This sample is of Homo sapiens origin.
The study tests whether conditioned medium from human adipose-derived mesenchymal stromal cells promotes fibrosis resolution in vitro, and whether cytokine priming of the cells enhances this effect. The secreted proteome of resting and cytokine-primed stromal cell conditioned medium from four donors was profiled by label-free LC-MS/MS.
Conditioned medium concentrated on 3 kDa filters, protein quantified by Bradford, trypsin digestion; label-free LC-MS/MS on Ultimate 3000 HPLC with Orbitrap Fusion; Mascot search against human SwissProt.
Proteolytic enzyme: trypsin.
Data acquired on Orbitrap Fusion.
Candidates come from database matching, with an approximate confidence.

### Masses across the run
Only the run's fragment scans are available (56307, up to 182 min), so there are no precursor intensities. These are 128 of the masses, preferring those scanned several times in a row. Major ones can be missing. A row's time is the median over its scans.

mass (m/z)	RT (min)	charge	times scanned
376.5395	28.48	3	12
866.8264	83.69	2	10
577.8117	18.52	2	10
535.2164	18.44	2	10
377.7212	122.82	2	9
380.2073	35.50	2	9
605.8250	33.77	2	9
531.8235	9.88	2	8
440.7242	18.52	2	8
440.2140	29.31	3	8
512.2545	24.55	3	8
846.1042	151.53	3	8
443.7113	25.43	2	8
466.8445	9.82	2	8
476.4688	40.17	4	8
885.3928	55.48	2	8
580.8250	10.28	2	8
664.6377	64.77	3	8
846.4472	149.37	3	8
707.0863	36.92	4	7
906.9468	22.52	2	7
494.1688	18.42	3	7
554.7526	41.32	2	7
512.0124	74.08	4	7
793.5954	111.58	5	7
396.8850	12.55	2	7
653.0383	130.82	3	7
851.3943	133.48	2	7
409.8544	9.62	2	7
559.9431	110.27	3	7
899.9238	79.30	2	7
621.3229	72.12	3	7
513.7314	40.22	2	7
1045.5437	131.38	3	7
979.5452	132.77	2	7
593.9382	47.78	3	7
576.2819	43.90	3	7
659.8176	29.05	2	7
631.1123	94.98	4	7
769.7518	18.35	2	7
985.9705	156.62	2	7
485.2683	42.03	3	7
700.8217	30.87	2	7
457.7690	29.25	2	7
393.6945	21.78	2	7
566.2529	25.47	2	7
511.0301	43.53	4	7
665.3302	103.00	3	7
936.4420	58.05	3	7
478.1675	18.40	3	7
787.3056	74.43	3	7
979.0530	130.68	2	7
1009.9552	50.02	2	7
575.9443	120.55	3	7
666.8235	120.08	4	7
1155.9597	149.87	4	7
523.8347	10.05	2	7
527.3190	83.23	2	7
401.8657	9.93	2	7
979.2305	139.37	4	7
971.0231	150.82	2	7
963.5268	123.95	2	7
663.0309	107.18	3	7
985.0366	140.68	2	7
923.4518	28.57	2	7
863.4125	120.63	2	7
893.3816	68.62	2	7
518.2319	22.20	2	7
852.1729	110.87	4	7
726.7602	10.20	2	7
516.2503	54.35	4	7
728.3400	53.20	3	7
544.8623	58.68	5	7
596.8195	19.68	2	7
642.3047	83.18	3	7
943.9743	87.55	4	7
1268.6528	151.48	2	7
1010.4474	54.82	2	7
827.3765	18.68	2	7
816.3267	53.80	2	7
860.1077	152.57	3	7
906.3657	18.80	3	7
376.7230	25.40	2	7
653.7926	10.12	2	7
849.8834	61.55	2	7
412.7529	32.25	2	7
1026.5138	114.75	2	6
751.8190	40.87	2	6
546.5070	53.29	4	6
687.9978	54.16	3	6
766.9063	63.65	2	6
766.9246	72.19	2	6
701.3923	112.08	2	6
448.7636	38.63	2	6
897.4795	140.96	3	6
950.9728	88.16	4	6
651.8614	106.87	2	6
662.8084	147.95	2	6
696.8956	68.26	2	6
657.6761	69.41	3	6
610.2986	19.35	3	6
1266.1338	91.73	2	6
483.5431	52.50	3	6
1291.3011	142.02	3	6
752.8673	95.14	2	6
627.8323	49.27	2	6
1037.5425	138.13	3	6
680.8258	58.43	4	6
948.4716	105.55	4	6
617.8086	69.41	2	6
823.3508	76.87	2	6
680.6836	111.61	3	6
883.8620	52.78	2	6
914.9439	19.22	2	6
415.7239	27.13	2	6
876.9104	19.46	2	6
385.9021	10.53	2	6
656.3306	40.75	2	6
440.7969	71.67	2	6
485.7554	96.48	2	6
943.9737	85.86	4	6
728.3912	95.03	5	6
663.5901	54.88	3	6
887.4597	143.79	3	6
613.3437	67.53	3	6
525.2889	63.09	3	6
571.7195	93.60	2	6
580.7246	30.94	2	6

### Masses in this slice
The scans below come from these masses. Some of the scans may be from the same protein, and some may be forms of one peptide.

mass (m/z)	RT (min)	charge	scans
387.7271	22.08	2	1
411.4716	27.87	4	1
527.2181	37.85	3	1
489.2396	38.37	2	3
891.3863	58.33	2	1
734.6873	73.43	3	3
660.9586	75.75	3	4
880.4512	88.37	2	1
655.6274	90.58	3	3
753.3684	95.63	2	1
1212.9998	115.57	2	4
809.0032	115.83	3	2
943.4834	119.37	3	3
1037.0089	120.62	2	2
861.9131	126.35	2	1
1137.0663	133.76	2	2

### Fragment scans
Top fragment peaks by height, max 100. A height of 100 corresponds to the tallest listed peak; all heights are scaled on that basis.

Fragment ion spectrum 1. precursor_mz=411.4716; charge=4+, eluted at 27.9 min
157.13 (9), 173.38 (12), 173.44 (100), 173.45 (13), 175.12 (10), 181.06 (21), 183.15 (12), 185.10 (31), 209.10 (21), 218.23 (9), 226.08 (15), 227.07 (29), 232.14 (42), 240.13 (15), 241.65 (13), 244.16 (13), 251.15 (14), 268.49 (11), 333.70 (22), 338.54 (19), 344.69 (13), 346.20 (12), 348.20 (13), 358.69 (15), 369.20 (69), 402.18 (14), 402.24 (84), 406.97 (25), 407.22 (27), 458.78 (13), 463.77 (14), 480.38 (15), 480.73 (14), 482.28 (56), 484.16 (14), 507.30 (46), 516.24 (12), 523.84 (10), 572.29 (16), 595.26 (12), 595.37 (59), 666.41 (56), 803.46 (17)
Explained peaks:
175.12: y1
232.14: y2
369.20: y3
185.10: y3++
482.28: y4
241.65: y4++
595.37: y5
666.41: y6
333.70: y6++
803.46: y7
402.24: y7++
268.49: y7+++
507.30: y9++
338.54: y9+++
226.08: b2-H2O
227.07: b2-NH3
484.16: b4-H2O
516.24: b9-NH3++
572.29: b10-H2O++
406.97: prec-H2O++++
407.22: prec-NH3++++
209.10: internal HA
251.15: internal LH
348.20: internal PLH
Assignment: QDEEKPLHALLHGR (confidence 99%)

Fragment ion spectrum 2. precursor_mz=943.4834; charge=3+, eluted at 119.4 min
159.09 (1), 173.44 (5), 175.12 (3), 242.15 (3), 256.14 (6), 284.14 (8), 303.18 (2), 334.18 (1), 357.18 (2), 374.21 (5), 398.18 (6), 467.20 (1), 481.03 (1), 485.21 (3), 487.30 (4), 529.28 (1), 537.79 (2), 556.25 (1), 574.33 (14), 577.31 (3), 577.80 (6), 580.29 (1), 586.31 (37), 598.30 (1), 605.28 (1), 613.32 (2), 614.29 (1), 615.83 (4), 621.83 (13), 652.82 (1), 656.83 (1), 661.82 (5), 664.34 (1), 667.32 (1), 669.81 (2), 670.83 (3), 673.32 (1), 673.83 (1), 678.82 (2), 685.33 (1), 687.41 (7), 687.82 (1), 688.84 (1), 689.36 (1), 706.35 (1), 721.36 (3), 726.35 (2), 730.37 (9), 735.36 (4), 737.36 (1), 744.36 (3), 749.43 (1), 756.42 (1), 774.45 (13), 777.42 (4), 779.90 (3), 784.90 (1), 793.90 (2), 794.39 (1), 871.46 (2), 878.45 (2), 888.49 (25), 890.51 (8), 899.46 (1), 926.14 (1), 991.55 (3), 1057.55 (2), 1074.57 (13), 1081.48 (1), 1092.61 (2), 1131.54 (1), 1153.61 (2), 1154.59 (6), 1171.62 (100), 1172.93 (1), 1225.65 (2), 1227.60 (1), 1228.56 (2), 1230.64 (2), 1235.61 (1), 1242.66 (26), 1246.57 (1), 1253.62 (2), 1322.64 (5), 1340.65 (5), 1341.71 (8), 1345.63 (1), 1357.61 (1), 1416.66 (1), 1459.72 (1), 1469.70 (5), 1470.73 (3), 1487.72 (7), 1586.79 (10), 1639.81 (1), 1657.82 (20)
Explained peaks:
175.12: y1
303.18: y2
374.21: y3
487.30: y4
574.33: y5
687.41: y6
774.45: y7
888.49: y8
1074.57: y9
1171.62: y10
586.31: y10++
1242.66: y11
621.83: y11++
242.15: b2
357.18: b3
777.42: b7
890.51: b8
991.55: b9
1092.61: b10
1253.62: b11
1340.65: b12
670.83: b12++
1487.72: b13
744.36: b13++
1586.79: b14
793.90: b14++
1657.82: b15
871.46: y8-NH3
529.28: y9-NH3++
1153.61: y10-H2O
1154.59: y10-NH3
577.31: y10-H2O++
577.80: y10-NH3++
613.32: y11-NH3++
779.90: y14-NH3++
1235.61: b11-H2O
1322.64: b12-H2O
661.82: b12-H2O++
1469.70: b13-H2O
735.36: b13-H2O++
784.90: b14-H2O++
1639.81: b15-H2O
749.43: a7
1459.72: a13
256.14: internal PW-CO
284.14: internal PW
334.18: internal SFV
398.18: internal PWN
485.21: internal PWNS
598.30: internal PWNSL
685.33: internal PWNSLS
159.09: W immonium
Assignment: LQDGLLHITTC[+58.0055]SFVAPWNSLSLAQR (confidence 99%)

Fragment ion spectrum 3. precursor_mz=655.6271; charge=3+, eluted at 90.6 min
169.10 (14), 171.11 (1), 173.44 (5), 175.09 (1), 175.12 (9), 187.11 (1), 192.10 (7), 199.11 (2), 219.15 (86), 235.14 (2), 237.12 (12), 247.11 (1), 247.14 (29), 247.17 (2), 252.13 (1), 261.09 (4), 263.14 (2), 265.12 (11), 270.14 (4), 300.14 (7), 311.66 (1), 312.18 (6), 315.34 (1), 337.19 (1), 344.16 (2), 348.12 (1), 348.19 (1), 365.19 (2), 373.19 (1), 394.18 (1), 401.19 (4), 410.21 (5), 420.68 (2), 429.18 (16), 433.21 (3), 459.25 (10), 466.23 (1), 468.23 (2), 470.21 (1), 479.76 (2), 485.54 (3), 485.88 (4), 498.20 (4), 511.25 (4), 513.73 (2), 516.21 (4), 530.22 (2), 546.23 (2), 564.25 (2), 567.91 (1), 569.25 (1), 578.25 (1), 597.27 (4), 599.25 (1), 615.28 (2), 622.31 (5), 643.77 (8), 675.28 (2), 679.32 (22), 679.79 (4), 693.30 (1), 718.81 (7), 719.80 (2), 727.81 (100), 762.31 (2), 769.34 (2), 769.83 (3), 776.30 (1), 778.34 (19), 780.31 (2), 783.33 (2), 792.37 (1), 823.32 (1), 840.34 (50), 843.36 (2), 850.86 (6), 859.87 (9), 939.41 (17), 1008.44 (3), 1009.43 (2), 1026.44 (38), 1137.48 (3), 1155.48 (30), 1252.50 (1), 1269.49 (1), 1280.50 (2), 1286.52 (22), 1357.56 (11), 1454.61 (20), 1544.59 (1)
Explained peaks:
175.12: y1
312.18: y2
459.25: y3
622.31: y4
311.66: y4++
679.32: y5
840.34: y6
420.68: y6++
470.21: y7++
513.73: y8++
1155.48: y9
578.25: y9++
643.77: y10++
1357.56: y11
1454.61: y12
727.81: y12++
778.34: y13++
859.87: y14++
247.14: b2
410.21: b3
511.25: b4
823.32: y6-NH3
1137.48: y9-H2O
1269.49: y10-NH3
718.81: y12-H2O++
769.34: y13-H2O++
769.83: y13-NH3++
850.86: y14-H2O++
792.37: b7-H2O
1008.44: b9-H2O
219.15: a2
169.10: internal PA
171.11: internal TP-CO
187.11: internal SV
199.11: internal TP
235.14: internal VY-CO
237.12: internal YT-CO
252.13: internal TPA-H2O
261.09: internal ME
263.14: internal VY
265.12: internal YT
270.14: internal TPA
300.14: internal PAM
348.12: internal MES
401.19: internal TPAM
429.18: internal PAME
433.21: internal YTPA
516.21: internal PAMES
615.28: internal PAMESV
Assignment: FVYTPAMESVC[+58.0055]GYFHR (confidence 99%)

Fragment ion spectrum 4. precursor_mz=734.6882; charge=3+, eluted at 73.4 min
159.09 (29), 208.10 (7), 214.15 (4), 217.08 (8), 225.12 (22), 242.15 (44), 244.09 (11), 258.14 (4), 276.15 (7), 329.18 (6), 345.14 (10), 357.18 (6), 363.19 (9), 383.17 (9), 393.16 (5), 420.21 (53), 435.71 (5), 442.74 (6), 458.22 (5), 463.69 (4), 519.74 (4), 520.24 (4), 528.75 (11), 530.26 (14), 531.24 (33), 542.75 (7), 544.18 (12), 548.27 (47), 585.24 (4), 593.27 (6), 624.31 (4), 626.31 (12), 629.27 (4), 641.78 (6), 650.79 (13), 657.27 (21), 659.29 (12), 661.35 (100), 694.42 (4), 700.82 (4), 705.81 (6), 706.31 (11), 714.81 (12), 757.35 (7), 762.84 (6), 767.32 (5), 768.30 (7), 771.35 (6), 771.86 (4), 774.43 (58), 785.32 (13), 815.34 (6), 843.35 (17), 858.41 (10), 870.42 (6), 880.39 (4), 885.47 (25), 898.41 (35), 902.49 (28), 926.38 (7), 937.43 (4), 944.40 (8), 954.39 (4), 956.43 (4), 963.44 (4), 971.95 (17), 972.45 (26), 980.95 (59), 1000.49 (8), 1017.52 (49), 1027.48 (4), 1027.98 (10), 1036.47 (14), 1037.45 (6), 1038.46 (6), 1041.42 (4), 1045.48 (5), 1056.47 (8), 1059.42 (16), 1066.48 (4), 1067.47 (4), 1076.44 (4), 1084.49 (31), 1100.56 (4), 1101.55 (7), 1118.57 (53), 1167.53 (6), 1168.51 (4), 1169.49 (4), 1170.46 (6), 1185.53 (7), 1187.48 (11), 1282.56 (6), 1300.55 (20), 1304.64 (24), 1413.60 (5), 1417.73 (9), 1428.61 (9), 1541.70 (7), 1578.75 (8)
Explained peaks:
276.15: y2
363.19: y3
420.21: y4
548.27: y5
661.35: y6
774.43: y7
902.49: y8
1017.52: y9
1118.57: y10
1304.64: y11
1417.73: y12
1578.75: y13
858.41: y14++
937.43: y16++
980.95: y17++
242.15: b2
329.18: b3
624.31: b6
785.32: b7
393.16: b7++
898.41: b8
1084.49: b9
542.75: b9++
1185.53: b10
593.27: b10++
1300.55: b11
650.79: b11++
1428.61: b12
714.81: b12++
1541.70: b13
771.35: b13++
258.14: y2-H2O
530.26: y5-H2O
531.24: y5-NH3
885.47: y8-NH3
442.74: y8-H2O++
1000.49: y9-NH3
1100.56: y10-H2O
971.95: y17-H2O++
972.45: y17-NH3++
1036.47: y18-NH3++
225.12: b2-NH3
767.32: b7-H2O
768.30: b7-NH3
880.39: b8-H2O
1066.48: b9-H2O
1167.53: b10-H2O
1168.51: b10-NH3
1282.56: b11-H2O
641.78: b11-H2O++
705.81: b12-H2O++
762.84: b13-NH3++
214.15: a2
217.08: internal TD
244.09: internal DQ
345.14: internal TDQ
357.18: internal DQL
383.17: internal SGTH
458.22: internal TDQL
159.09: W immonium
1067.47: b9-H2O isotope
Assignment: LQSGTHC[+58.0055]LWTDQLLQGSEK (confidence 99%)

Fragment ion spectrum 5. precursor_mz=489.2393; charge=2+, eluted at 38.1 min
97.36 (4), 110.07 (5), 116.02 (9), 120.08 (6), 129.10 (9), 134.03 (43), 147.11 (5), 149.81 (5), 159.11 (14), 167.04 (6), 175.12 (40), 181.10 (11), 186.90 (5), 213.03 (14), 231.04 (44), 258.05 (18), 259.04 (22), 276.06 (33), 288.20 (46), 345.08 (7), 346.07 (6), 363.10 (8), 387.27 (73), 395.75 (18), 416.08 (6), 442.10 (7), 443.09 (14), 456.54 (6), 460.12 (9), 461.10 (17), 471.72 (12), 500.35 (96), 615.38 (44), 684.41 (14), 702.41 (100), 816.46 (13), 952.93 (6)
Explained peaks:
175.12: y1
288.20: y2
387.27: y3
500.35: y4
615.38: y5
702.41: y6
816.46: y7
276.06: b2
363.10: b3
684.41: y6-H2O
258.05: b2-H2O
259.04: b2-NH3
345.08: b3-H2O
346.07: b3-NH3
460.12: b4-H2O
461.10: b4-NH3
134.03: a1
Assignment: C[+58.0055]NSDLVIR (confidence 99%)

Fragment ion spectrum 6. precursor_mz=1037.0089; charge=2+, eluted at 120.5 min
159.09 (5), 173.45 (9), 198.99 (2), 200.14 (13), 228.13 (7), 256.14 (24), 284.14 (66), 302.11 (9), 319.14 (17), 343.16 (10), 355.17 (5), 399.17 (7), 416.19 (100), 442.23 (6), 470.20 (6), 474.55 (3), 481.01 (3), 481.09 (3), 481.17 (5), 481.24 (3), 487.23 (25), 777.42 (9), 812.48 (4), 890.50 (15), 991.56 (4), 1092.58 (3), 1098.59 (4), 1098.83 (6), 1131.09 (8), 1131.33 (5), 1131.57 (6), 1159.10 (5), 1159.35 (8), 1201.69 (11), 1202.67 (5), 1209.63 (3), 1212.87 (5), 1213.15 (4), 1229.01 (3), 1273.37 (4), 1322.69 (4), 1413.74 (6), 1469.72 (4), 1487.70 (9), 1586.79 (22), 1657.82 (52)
Against scan 2, this peptide measures about 755.43 Da lighter. The peaks in common include scan 2's b7, b8, b9, b13, b14 and b15. Moved by the same mass: scan 2's y9 to 319.14 (y2 here), y10 to 416.19 (y3 here), y11 to 487.23 (y4 here).
Explained peaks:
319.14: y2
416.19: y3
487.23: y4
777.42: b7
890.50: b8
991.56: b9
1487.70: b13
1586.79: b14
1657.82: b15
302.11: y2-NH3
399.17: y3-NH3
470.20: y4-NH3
256.14: internal PW-CO
284.14: internal PW
355.17: internal APW
159.09: W immonium
Assignment: LQDGLLHITTC[+58.0055]SFVAPWN (confidence 90%)

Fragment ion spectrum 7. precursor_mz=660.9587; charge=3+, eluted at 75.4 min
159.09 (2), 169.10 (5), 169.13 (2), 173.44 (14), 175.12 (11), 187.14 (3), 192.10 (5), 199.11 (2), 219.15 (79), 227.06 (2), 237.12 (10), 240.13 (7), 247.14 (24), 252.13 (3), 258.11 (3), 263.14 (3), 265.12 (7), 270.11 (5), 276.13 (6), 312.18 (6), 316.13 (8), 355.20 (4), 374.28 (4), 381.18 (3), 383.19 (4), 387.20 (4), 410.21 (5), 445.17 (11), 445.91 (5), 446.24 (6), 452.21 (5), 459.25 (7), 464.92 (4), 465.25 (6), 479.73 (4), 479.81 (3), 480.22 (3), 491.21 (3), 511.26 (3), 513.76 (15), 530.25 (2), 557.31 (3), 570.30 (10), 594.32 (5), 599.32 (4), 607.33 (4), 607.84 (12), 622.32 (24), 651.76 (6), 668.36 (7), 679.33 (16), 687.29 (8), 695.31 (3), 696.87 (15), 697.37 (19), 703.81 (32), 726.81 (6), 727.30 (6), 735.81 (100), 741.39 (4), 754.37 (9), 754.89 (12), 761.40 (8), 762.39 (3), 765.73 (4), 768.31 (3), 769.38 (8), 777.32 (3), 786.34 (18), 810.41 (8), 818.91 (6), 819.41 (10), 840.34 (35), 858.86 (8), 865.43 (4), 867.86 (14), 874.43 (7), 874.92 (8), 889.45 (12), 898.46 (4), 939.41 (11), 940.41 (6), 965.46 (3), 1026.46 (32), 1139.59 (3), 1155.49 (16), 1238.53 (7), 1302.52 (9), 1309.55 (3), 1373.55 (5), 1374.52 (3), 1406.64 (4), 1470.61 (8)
Relative to scan 3, this peptide measures about 15.99 Da heavier. Recurring here: scan 3's b4, y1, y2, y3, y4, y5, y6 and y9. Shifted by that mass, divided by the ion's charge: scan 3's y10++ to 651.76, y11 to 1373.55, y12 to 1470.61, y12++ to 735.81, y13++ to 786.34.
Explained peaks:
175.12: y1
312.18: y2
459.25: y3
622.32: y4
679.33: y5
840.34: y6
939.41: y7
1155.49: y9
651.76: y10++
1373.55: y11
687.29: y11++
1470.61: y12
735.81: y12++
786.34: y13++
867.86: y14++
247.14: b2
410.21: b3
511.26: b4
1302.52: b11
1238.53: y10-CH4SO
703.81: y12-CH4SO++
726.81: y12-H2O++
727.30: y12-NH3++
777.32: y13-H2O++
858.86: y14-H2O++
762.39: b7-CH4SO
219.15: a2
169.10: internal PA
199.11: internal TP
237.12: internal YT-CO
263.14: internal VY
265.12: internal YT
316.13: internal PAM[+15.9949]
445.17: internal PAM[+15.9949]E
Assignment: FVYTPAM[+15.9949]ESVC[+58.0055]GYFHR (confidence 99%)

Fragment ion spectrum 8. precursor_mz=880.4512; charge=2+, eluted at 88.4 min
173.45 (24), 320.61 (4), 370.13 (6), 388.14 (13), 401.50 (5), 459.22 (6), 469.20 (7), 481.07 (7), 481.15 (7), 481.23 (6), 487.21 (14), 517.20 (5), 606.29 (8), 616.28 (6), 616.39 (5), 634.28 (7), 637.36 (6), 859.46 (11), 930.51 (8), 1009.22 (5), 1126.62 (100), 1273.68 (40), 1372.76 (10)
Explained peaks:
616.39: y5
859.46: y8
930.51: y9
1126.62: y11
1273.68: y12
637.36: y12++
1372.76: y13
388.14: b5
487.21: b6
634.28: b7
370.13: b5-H2O
469.20: b6-H2O
616.28: b7-H2O
459.22: a6
606.29: a7
Assignment: N[+0.9840]GSGAVFPVAGADVQTLR (confidence 85%)

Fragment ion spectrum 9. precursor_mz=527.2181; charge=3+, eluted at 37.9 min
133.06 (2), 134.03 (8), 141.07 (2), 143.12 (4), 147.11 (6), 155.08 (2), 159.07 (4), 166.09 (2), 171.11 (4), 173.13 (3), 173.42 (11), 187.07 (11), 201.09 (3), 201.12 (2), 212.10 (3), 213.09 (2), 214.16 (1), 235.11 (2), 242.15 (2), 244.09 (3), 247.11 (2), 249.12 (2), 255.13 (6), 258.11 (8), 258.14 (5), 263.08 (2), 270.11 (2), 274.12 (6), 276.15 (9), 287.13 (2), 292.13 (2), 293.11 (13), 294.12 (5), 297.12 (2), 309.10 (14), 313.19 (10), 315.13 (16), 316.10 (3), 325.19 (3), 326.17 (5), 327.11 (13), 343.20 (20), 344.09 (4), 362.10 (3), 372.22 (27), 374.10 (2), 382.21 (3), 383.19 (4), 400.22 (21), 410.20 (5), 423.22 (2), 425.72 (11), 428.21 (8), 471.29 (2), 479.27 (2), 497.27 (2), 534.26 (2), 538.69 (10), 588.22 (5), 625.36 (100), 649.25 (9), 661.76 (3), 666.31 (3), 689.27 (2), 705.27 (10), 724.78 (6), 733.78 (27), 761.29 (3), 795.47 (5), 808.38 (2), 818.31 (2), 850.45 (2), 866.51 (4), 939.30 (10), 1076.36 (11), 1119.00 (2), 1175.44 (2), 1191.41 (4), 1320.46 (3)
Explained peaks:
147.11: y1
276.15: y2
649.25: y5
939.30: y7
1076.36: y8
538.69: y8++
1175.44: y9
588.22: y9++
661.76: y10++
705.27: y11++
733.78: y12++
171.11: b2
258.14: b3
724.78: y12-H2O++
143.12: a2
274.12: internal GSF-H2O
292.13: internal GSF
374.10: internal PC[+58.0055]D
Assignment: LGSFVHC[+58.0055]EPC[+58.0055]DEK (confidence 99%)

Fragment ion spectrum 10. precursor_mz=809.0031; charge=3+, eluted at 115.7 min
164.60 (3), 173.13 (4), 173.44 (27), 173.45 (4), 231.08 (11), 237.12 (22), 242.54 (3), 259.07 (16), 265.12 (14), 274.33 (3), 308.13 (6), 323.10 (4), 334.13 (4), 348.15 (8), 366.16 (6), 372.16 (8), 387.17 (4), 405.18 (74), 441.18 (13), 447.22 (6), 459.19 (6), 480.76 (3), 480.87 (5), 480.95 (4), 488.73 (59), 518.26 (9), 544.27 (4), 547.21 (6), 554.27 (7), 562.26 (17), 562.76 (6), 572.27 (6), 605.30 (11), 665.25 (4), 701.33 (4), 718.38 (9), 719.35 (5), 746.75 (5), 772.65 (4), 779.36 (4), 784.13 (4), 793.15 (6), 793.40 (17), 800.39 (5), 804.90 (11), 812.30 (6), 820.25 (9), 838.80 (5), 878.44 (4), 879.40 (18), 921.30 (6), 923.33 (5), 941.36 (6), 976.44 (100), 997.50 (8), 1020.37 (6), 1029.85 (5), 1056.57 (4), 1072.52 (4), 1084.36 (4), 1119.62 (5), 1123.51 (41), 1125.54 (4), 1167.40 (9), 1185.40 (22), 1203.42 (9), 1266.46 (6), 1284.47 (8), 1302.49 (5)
Explained peaks:
308.13: y2
405.18: y3
518.26: y4
605.30: y5
718.38: y6
879.40: y7
976.44: y8
488.73: y8++
1123.51: y9
562.26: y9++
265.12: b2
366.16: b3
812.30: b7
941.36: b8
1203.42: b10
1302.49: b11
387.17: y3-H2O
348.15: b3-H2O
447.22: b4-H2O
665.25: b6-H2O
923.33: b8-H2O
1084.36: b9-H2O
1185.40: b10-H2O
1284.47: b11-H2O
237.12: a2
231.08: internal PC[+58.0055]-CO
259.07: internal PC[+58.0055]
372.16: internal PC[+58.0055]L
459.19: internal PC[+58.0055]LS
572.27: internal PC[+58.0055]LSI
Assignment: TYTVGC[+58.0055]EEC[+58.0055]TVFPC[+58.0055]LSIPC[+58.0055]K (confidence 99%)

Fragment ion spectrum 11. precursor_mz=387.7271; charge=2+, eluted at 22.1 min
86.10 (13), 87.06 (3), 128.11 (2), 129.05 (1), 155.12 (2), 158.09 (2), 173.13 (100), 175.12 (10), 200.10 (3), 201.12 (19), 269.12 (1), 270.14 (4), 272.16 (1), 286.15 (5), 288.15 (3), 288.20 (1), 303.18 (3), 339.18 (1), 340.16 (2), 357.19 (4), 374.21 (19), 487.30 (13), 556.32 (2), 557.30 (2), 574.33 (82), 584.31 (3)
Relative to scan 2, this peptide measures about 2053.99 Da lighter. Recurring here: scan 2's y1, y2, y3, y4 and y5.
Explained peaks:
175.12: y1
303.18: y2
374.21: y3
487.30: y4
574.33: y5
201.12: b2
288.15: b3
158.09: y1-NH3
286.15: y2-NH3
357.19: y3-NH3
556.32: y5-H2O
557.30: y5-NH3
270.14: b3-H2O
173.13: a2
200.10: internal AQ
272.16: internal SLA
86.10: L/I immonium
Assignment: SLSLAQR (confidence 99%)

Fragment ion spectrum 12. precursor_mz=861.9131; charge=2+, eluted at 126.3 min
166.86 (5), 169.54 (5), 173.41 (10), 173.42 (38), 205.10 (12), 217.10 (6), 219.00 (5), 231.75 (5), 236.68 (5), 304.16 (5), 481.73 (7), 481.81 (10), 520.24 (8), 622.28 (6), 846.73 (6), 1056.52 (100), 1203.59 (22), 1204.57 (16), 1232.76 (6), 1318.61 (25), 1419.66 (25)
Explained peaks:
1056.52: y8
1203.59: y9
1318.61: y10
1419.66: y11
205.10: b2
304.16: b3
520.24: b5
Assignment: FGVTDFPSC[+58.0055]YLLFR (confidence 90%)

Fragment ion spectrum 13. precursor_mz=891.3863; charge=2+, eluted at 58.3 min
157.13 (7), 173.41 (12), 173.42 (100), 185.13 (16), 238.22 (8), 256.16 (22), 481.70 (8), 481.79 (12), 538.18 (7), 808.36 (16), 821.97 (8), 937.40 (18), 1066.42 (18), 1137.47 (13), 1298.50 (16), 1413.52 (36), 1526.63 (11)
Explained peaks:
808.36: y7
937.40: y8
1298.50: y11
1413.52: y12
185.13: b2
256.16: b3
157.13: a2
Assignment: LAALDC[+58.0055]AEETNSAVC[+58.0055]R (confidence 90%)

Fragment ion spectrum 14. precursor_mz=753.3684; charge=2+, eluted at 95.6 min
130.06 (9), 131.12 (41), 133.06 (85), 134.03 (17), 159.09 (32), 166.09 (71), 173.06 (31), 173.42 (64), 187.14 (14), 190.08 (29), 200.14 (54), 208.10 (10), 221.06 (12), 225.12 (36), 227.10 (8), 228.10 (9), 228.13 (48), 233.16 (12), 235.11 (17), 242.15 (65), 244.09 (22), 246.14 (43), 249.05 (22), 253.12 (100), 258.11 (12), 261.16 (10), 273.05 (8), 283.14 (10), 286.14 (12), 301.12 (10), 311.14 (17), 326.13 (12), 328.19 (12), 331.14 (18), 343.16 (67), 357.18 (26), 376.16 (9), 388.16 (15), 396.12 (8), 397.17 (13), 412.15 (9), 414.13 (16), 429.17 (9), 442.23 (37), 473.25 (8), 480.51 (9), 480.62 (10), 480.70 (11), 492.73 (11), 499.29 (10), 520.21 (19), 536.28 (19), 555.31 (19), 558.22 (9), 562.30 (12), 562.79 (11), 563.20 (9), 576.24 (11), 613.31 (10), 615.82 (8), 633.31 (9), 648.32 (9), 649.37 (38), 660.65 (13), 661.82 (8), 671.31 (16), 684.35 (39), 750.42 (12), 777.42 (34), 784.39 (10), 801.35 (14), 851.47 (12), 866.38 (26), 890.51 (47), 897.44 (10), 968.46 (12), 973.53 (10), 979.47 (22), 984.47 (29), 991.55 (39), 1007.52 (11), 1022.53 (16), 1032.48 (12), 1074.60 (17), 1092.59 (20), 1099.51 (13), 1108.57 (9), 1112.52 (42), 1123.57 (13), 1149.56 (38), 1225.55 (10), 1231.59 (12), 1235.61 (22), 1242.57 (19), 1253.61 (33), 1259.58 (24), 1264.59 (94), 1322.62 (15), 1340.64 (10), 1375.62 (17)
Against scan 6, the neutral mass is about 567.28 Da lighter. Recurring here: scan 6's b7, b8 and b9.
Explained peaks:
166.09: y1
253.12: y2
414.13: y3
866.38: y7
979.47: y8
1149.56: y10
1264.59: y11
242.15: b2
357.18: b3
777.42: b7
890.51: b8
991.55: b9
1092.59: b10
1253.61: b11
1340.64: b12
235.11: y2-H2O
396.12: y3-H2O
1375.62: y12-NH3
225.12: b2-NH3
397.17: b4-NH3
973.53: b9-H2O
1074.60: b10-H2O
1235.61: b11-H2O
1322.62: b12-H2O
661.82: b12-H2O++
286.14: internal DGL
Assignment: LQDGLLHITTC[+58.0055]SF (confidence 99%)

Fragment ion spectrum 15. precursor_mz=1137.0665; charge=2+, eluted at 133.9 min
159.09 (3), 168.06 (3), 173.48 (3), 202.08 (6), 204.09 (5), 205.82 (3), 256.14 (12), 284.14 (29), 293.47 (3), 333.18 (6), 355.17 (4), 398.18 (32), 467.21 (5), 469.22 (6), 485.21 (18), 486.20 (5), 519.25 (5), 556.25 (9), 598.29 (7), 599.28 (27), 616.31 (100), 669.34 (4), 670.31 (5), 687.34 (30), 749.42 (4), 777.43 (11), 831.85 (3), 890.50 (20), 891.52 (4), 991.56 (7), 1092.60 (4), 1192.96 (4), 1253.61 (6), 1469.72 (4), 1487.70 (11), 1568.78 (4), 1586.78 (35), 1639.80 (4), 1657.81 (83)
Compared with scan 6, this peptide measures about 200.12 Da heavier. The peaks in common include scan 6's b7, b8, b9, b13, b14 and b15. Moved by the same mass: that scan's y2 to 519.25 (y4 here), y3 to 616.31 (y5 here), y4 to 687.34 (y6 here).
Explained peaks:
333.18: y3
519.25: y4
616.31: y5
687.34: y6
777.43: b7
890.50: b8
991.56: b9
1092.60: b10
1253.61: b11
1487.70: b13
1586.78: b14
1657.81: b15
598.29: y5-H2O
599.28: y5-NH3
669.34: y6-H2O
670.31: y6-NH3
1469.72: b13-H2O
1568.78: b14-H2O
1639.80: b15-H2O
749.42: a7
202.08: internal NS
256.14: internal PW-CO
284.14: internal PW
355.17: internal APW
398.18: internal PWN
469.22: internal APWN
485.21: internal PWNS
159.09: W immonium
Assignment: LQDGLLHITTC[+58.0055]SFVAPWNSL (confidence 99%)

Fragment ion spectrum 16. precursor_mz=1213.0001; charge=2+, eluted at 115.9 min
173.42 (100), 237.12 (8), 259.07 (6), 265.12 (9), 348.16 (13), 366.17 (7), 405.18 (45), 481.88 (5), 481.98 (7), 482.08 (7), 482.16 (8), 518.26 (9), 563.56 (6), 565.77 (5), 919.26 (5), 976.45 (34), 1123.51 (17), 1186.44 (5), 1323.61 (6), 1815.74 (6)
Same neutral mass as scan 10, in a different charge state and at about the same time. Recurring here: scan 10's b2, b3, y3, y4, y8 and y9.
Explained peaks:
405.18: y3
518.26: y4
976.45: y8
1123.51: y9
265.12: b2
366.17: b3
348.16: b3-H2O
237.12: a2
259.07: internal PC[+58.0055]
Assignment: TYTVGC[+58.0055]EEC[+58.0055]TVFPC[+58.0055]LSIPC[+58.0055]K (confidence 90%)

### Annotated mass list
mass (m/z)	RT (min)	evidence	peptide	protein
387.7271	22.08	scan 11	SLSLAQR	TIMP1
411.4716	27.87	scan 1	QDEEKPLHALLHGR	IGFBP5
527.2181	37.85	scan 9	LGSFVHC[+58.0055]EPC[+58.0055]DEK	IGFBP5
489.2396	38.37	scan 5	C[+58.0055]NSDLVIR	TIMP1 (or a close relative)
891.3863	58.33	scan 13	LAALDC[+58.0055]AEETNSAVC[+58.0055]R	QSOX1
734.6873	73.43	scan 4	LQSGTHC[+58.0055]LWTDQLLQGSEK	TIMP1
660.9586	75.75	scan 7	FVYTPAM[+15.9949]ESVC[+58.0055]GYFHR	TIMP1
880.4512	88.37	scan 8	N[+0.9840]GSGAVFPVAGADVQTLR	QSOX1
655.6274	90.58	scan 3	FVYTPAMESVC[+58.0055]GYFHR	TIMP1
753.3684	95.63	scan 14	LQDGLLHITTC[+58.0055]SF	TIMP1
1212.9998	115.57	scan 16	TYTVGC[+58.0055]EEC[+58.0055]TVFPC[+58.0055]LSIPC[+58.0055]K	TIMP1
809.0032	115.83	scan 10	TYTVGC[+58.0055]EEC[+58.0055]TVFPC[+58.0055]LSIPC[+58.0055]K	TIMP1
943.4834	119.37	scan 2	LQDGLLHITTC[+58.0055]SFVAPWNSLSLAQR	TIMP1
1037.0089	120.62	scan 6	LQDGLLHITTC[+58.0055]SFVAPWN	TIMP1
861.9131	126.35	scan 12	FGVTDFPSC[+58.0055]YLLFR	QSOX1
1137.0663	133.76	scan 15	LQDGLLHITTC[+58.0055]SFVAPWNSL	TIMP1

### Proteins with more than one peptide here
- Scans 1 and 9: 2 peptides of Insulin-like growth factor-binding protein 5 (IGFBP5, P24593). These scans cover residues 21-33 and 84-97 of its 272 residues.
- Scans 2, 3, 4, 5, 6, 7, 10, 11, 14, 15 and 16: 9 peptides of Metalloproteinase inhibitor 1 (TIMP1, P01033). These scans cover residues 36-43, 83-98, 112-136 and 142-180 of its 207 residues. 1 of the peptides could also come from a close relative.
- Scans 8, 12 and 13: 3 peptides of Sulfhydryl oxidase 1 (QSOX1, O00391). These scans cover residues 96-111, 130-147 and 229-242 of its 747 residues.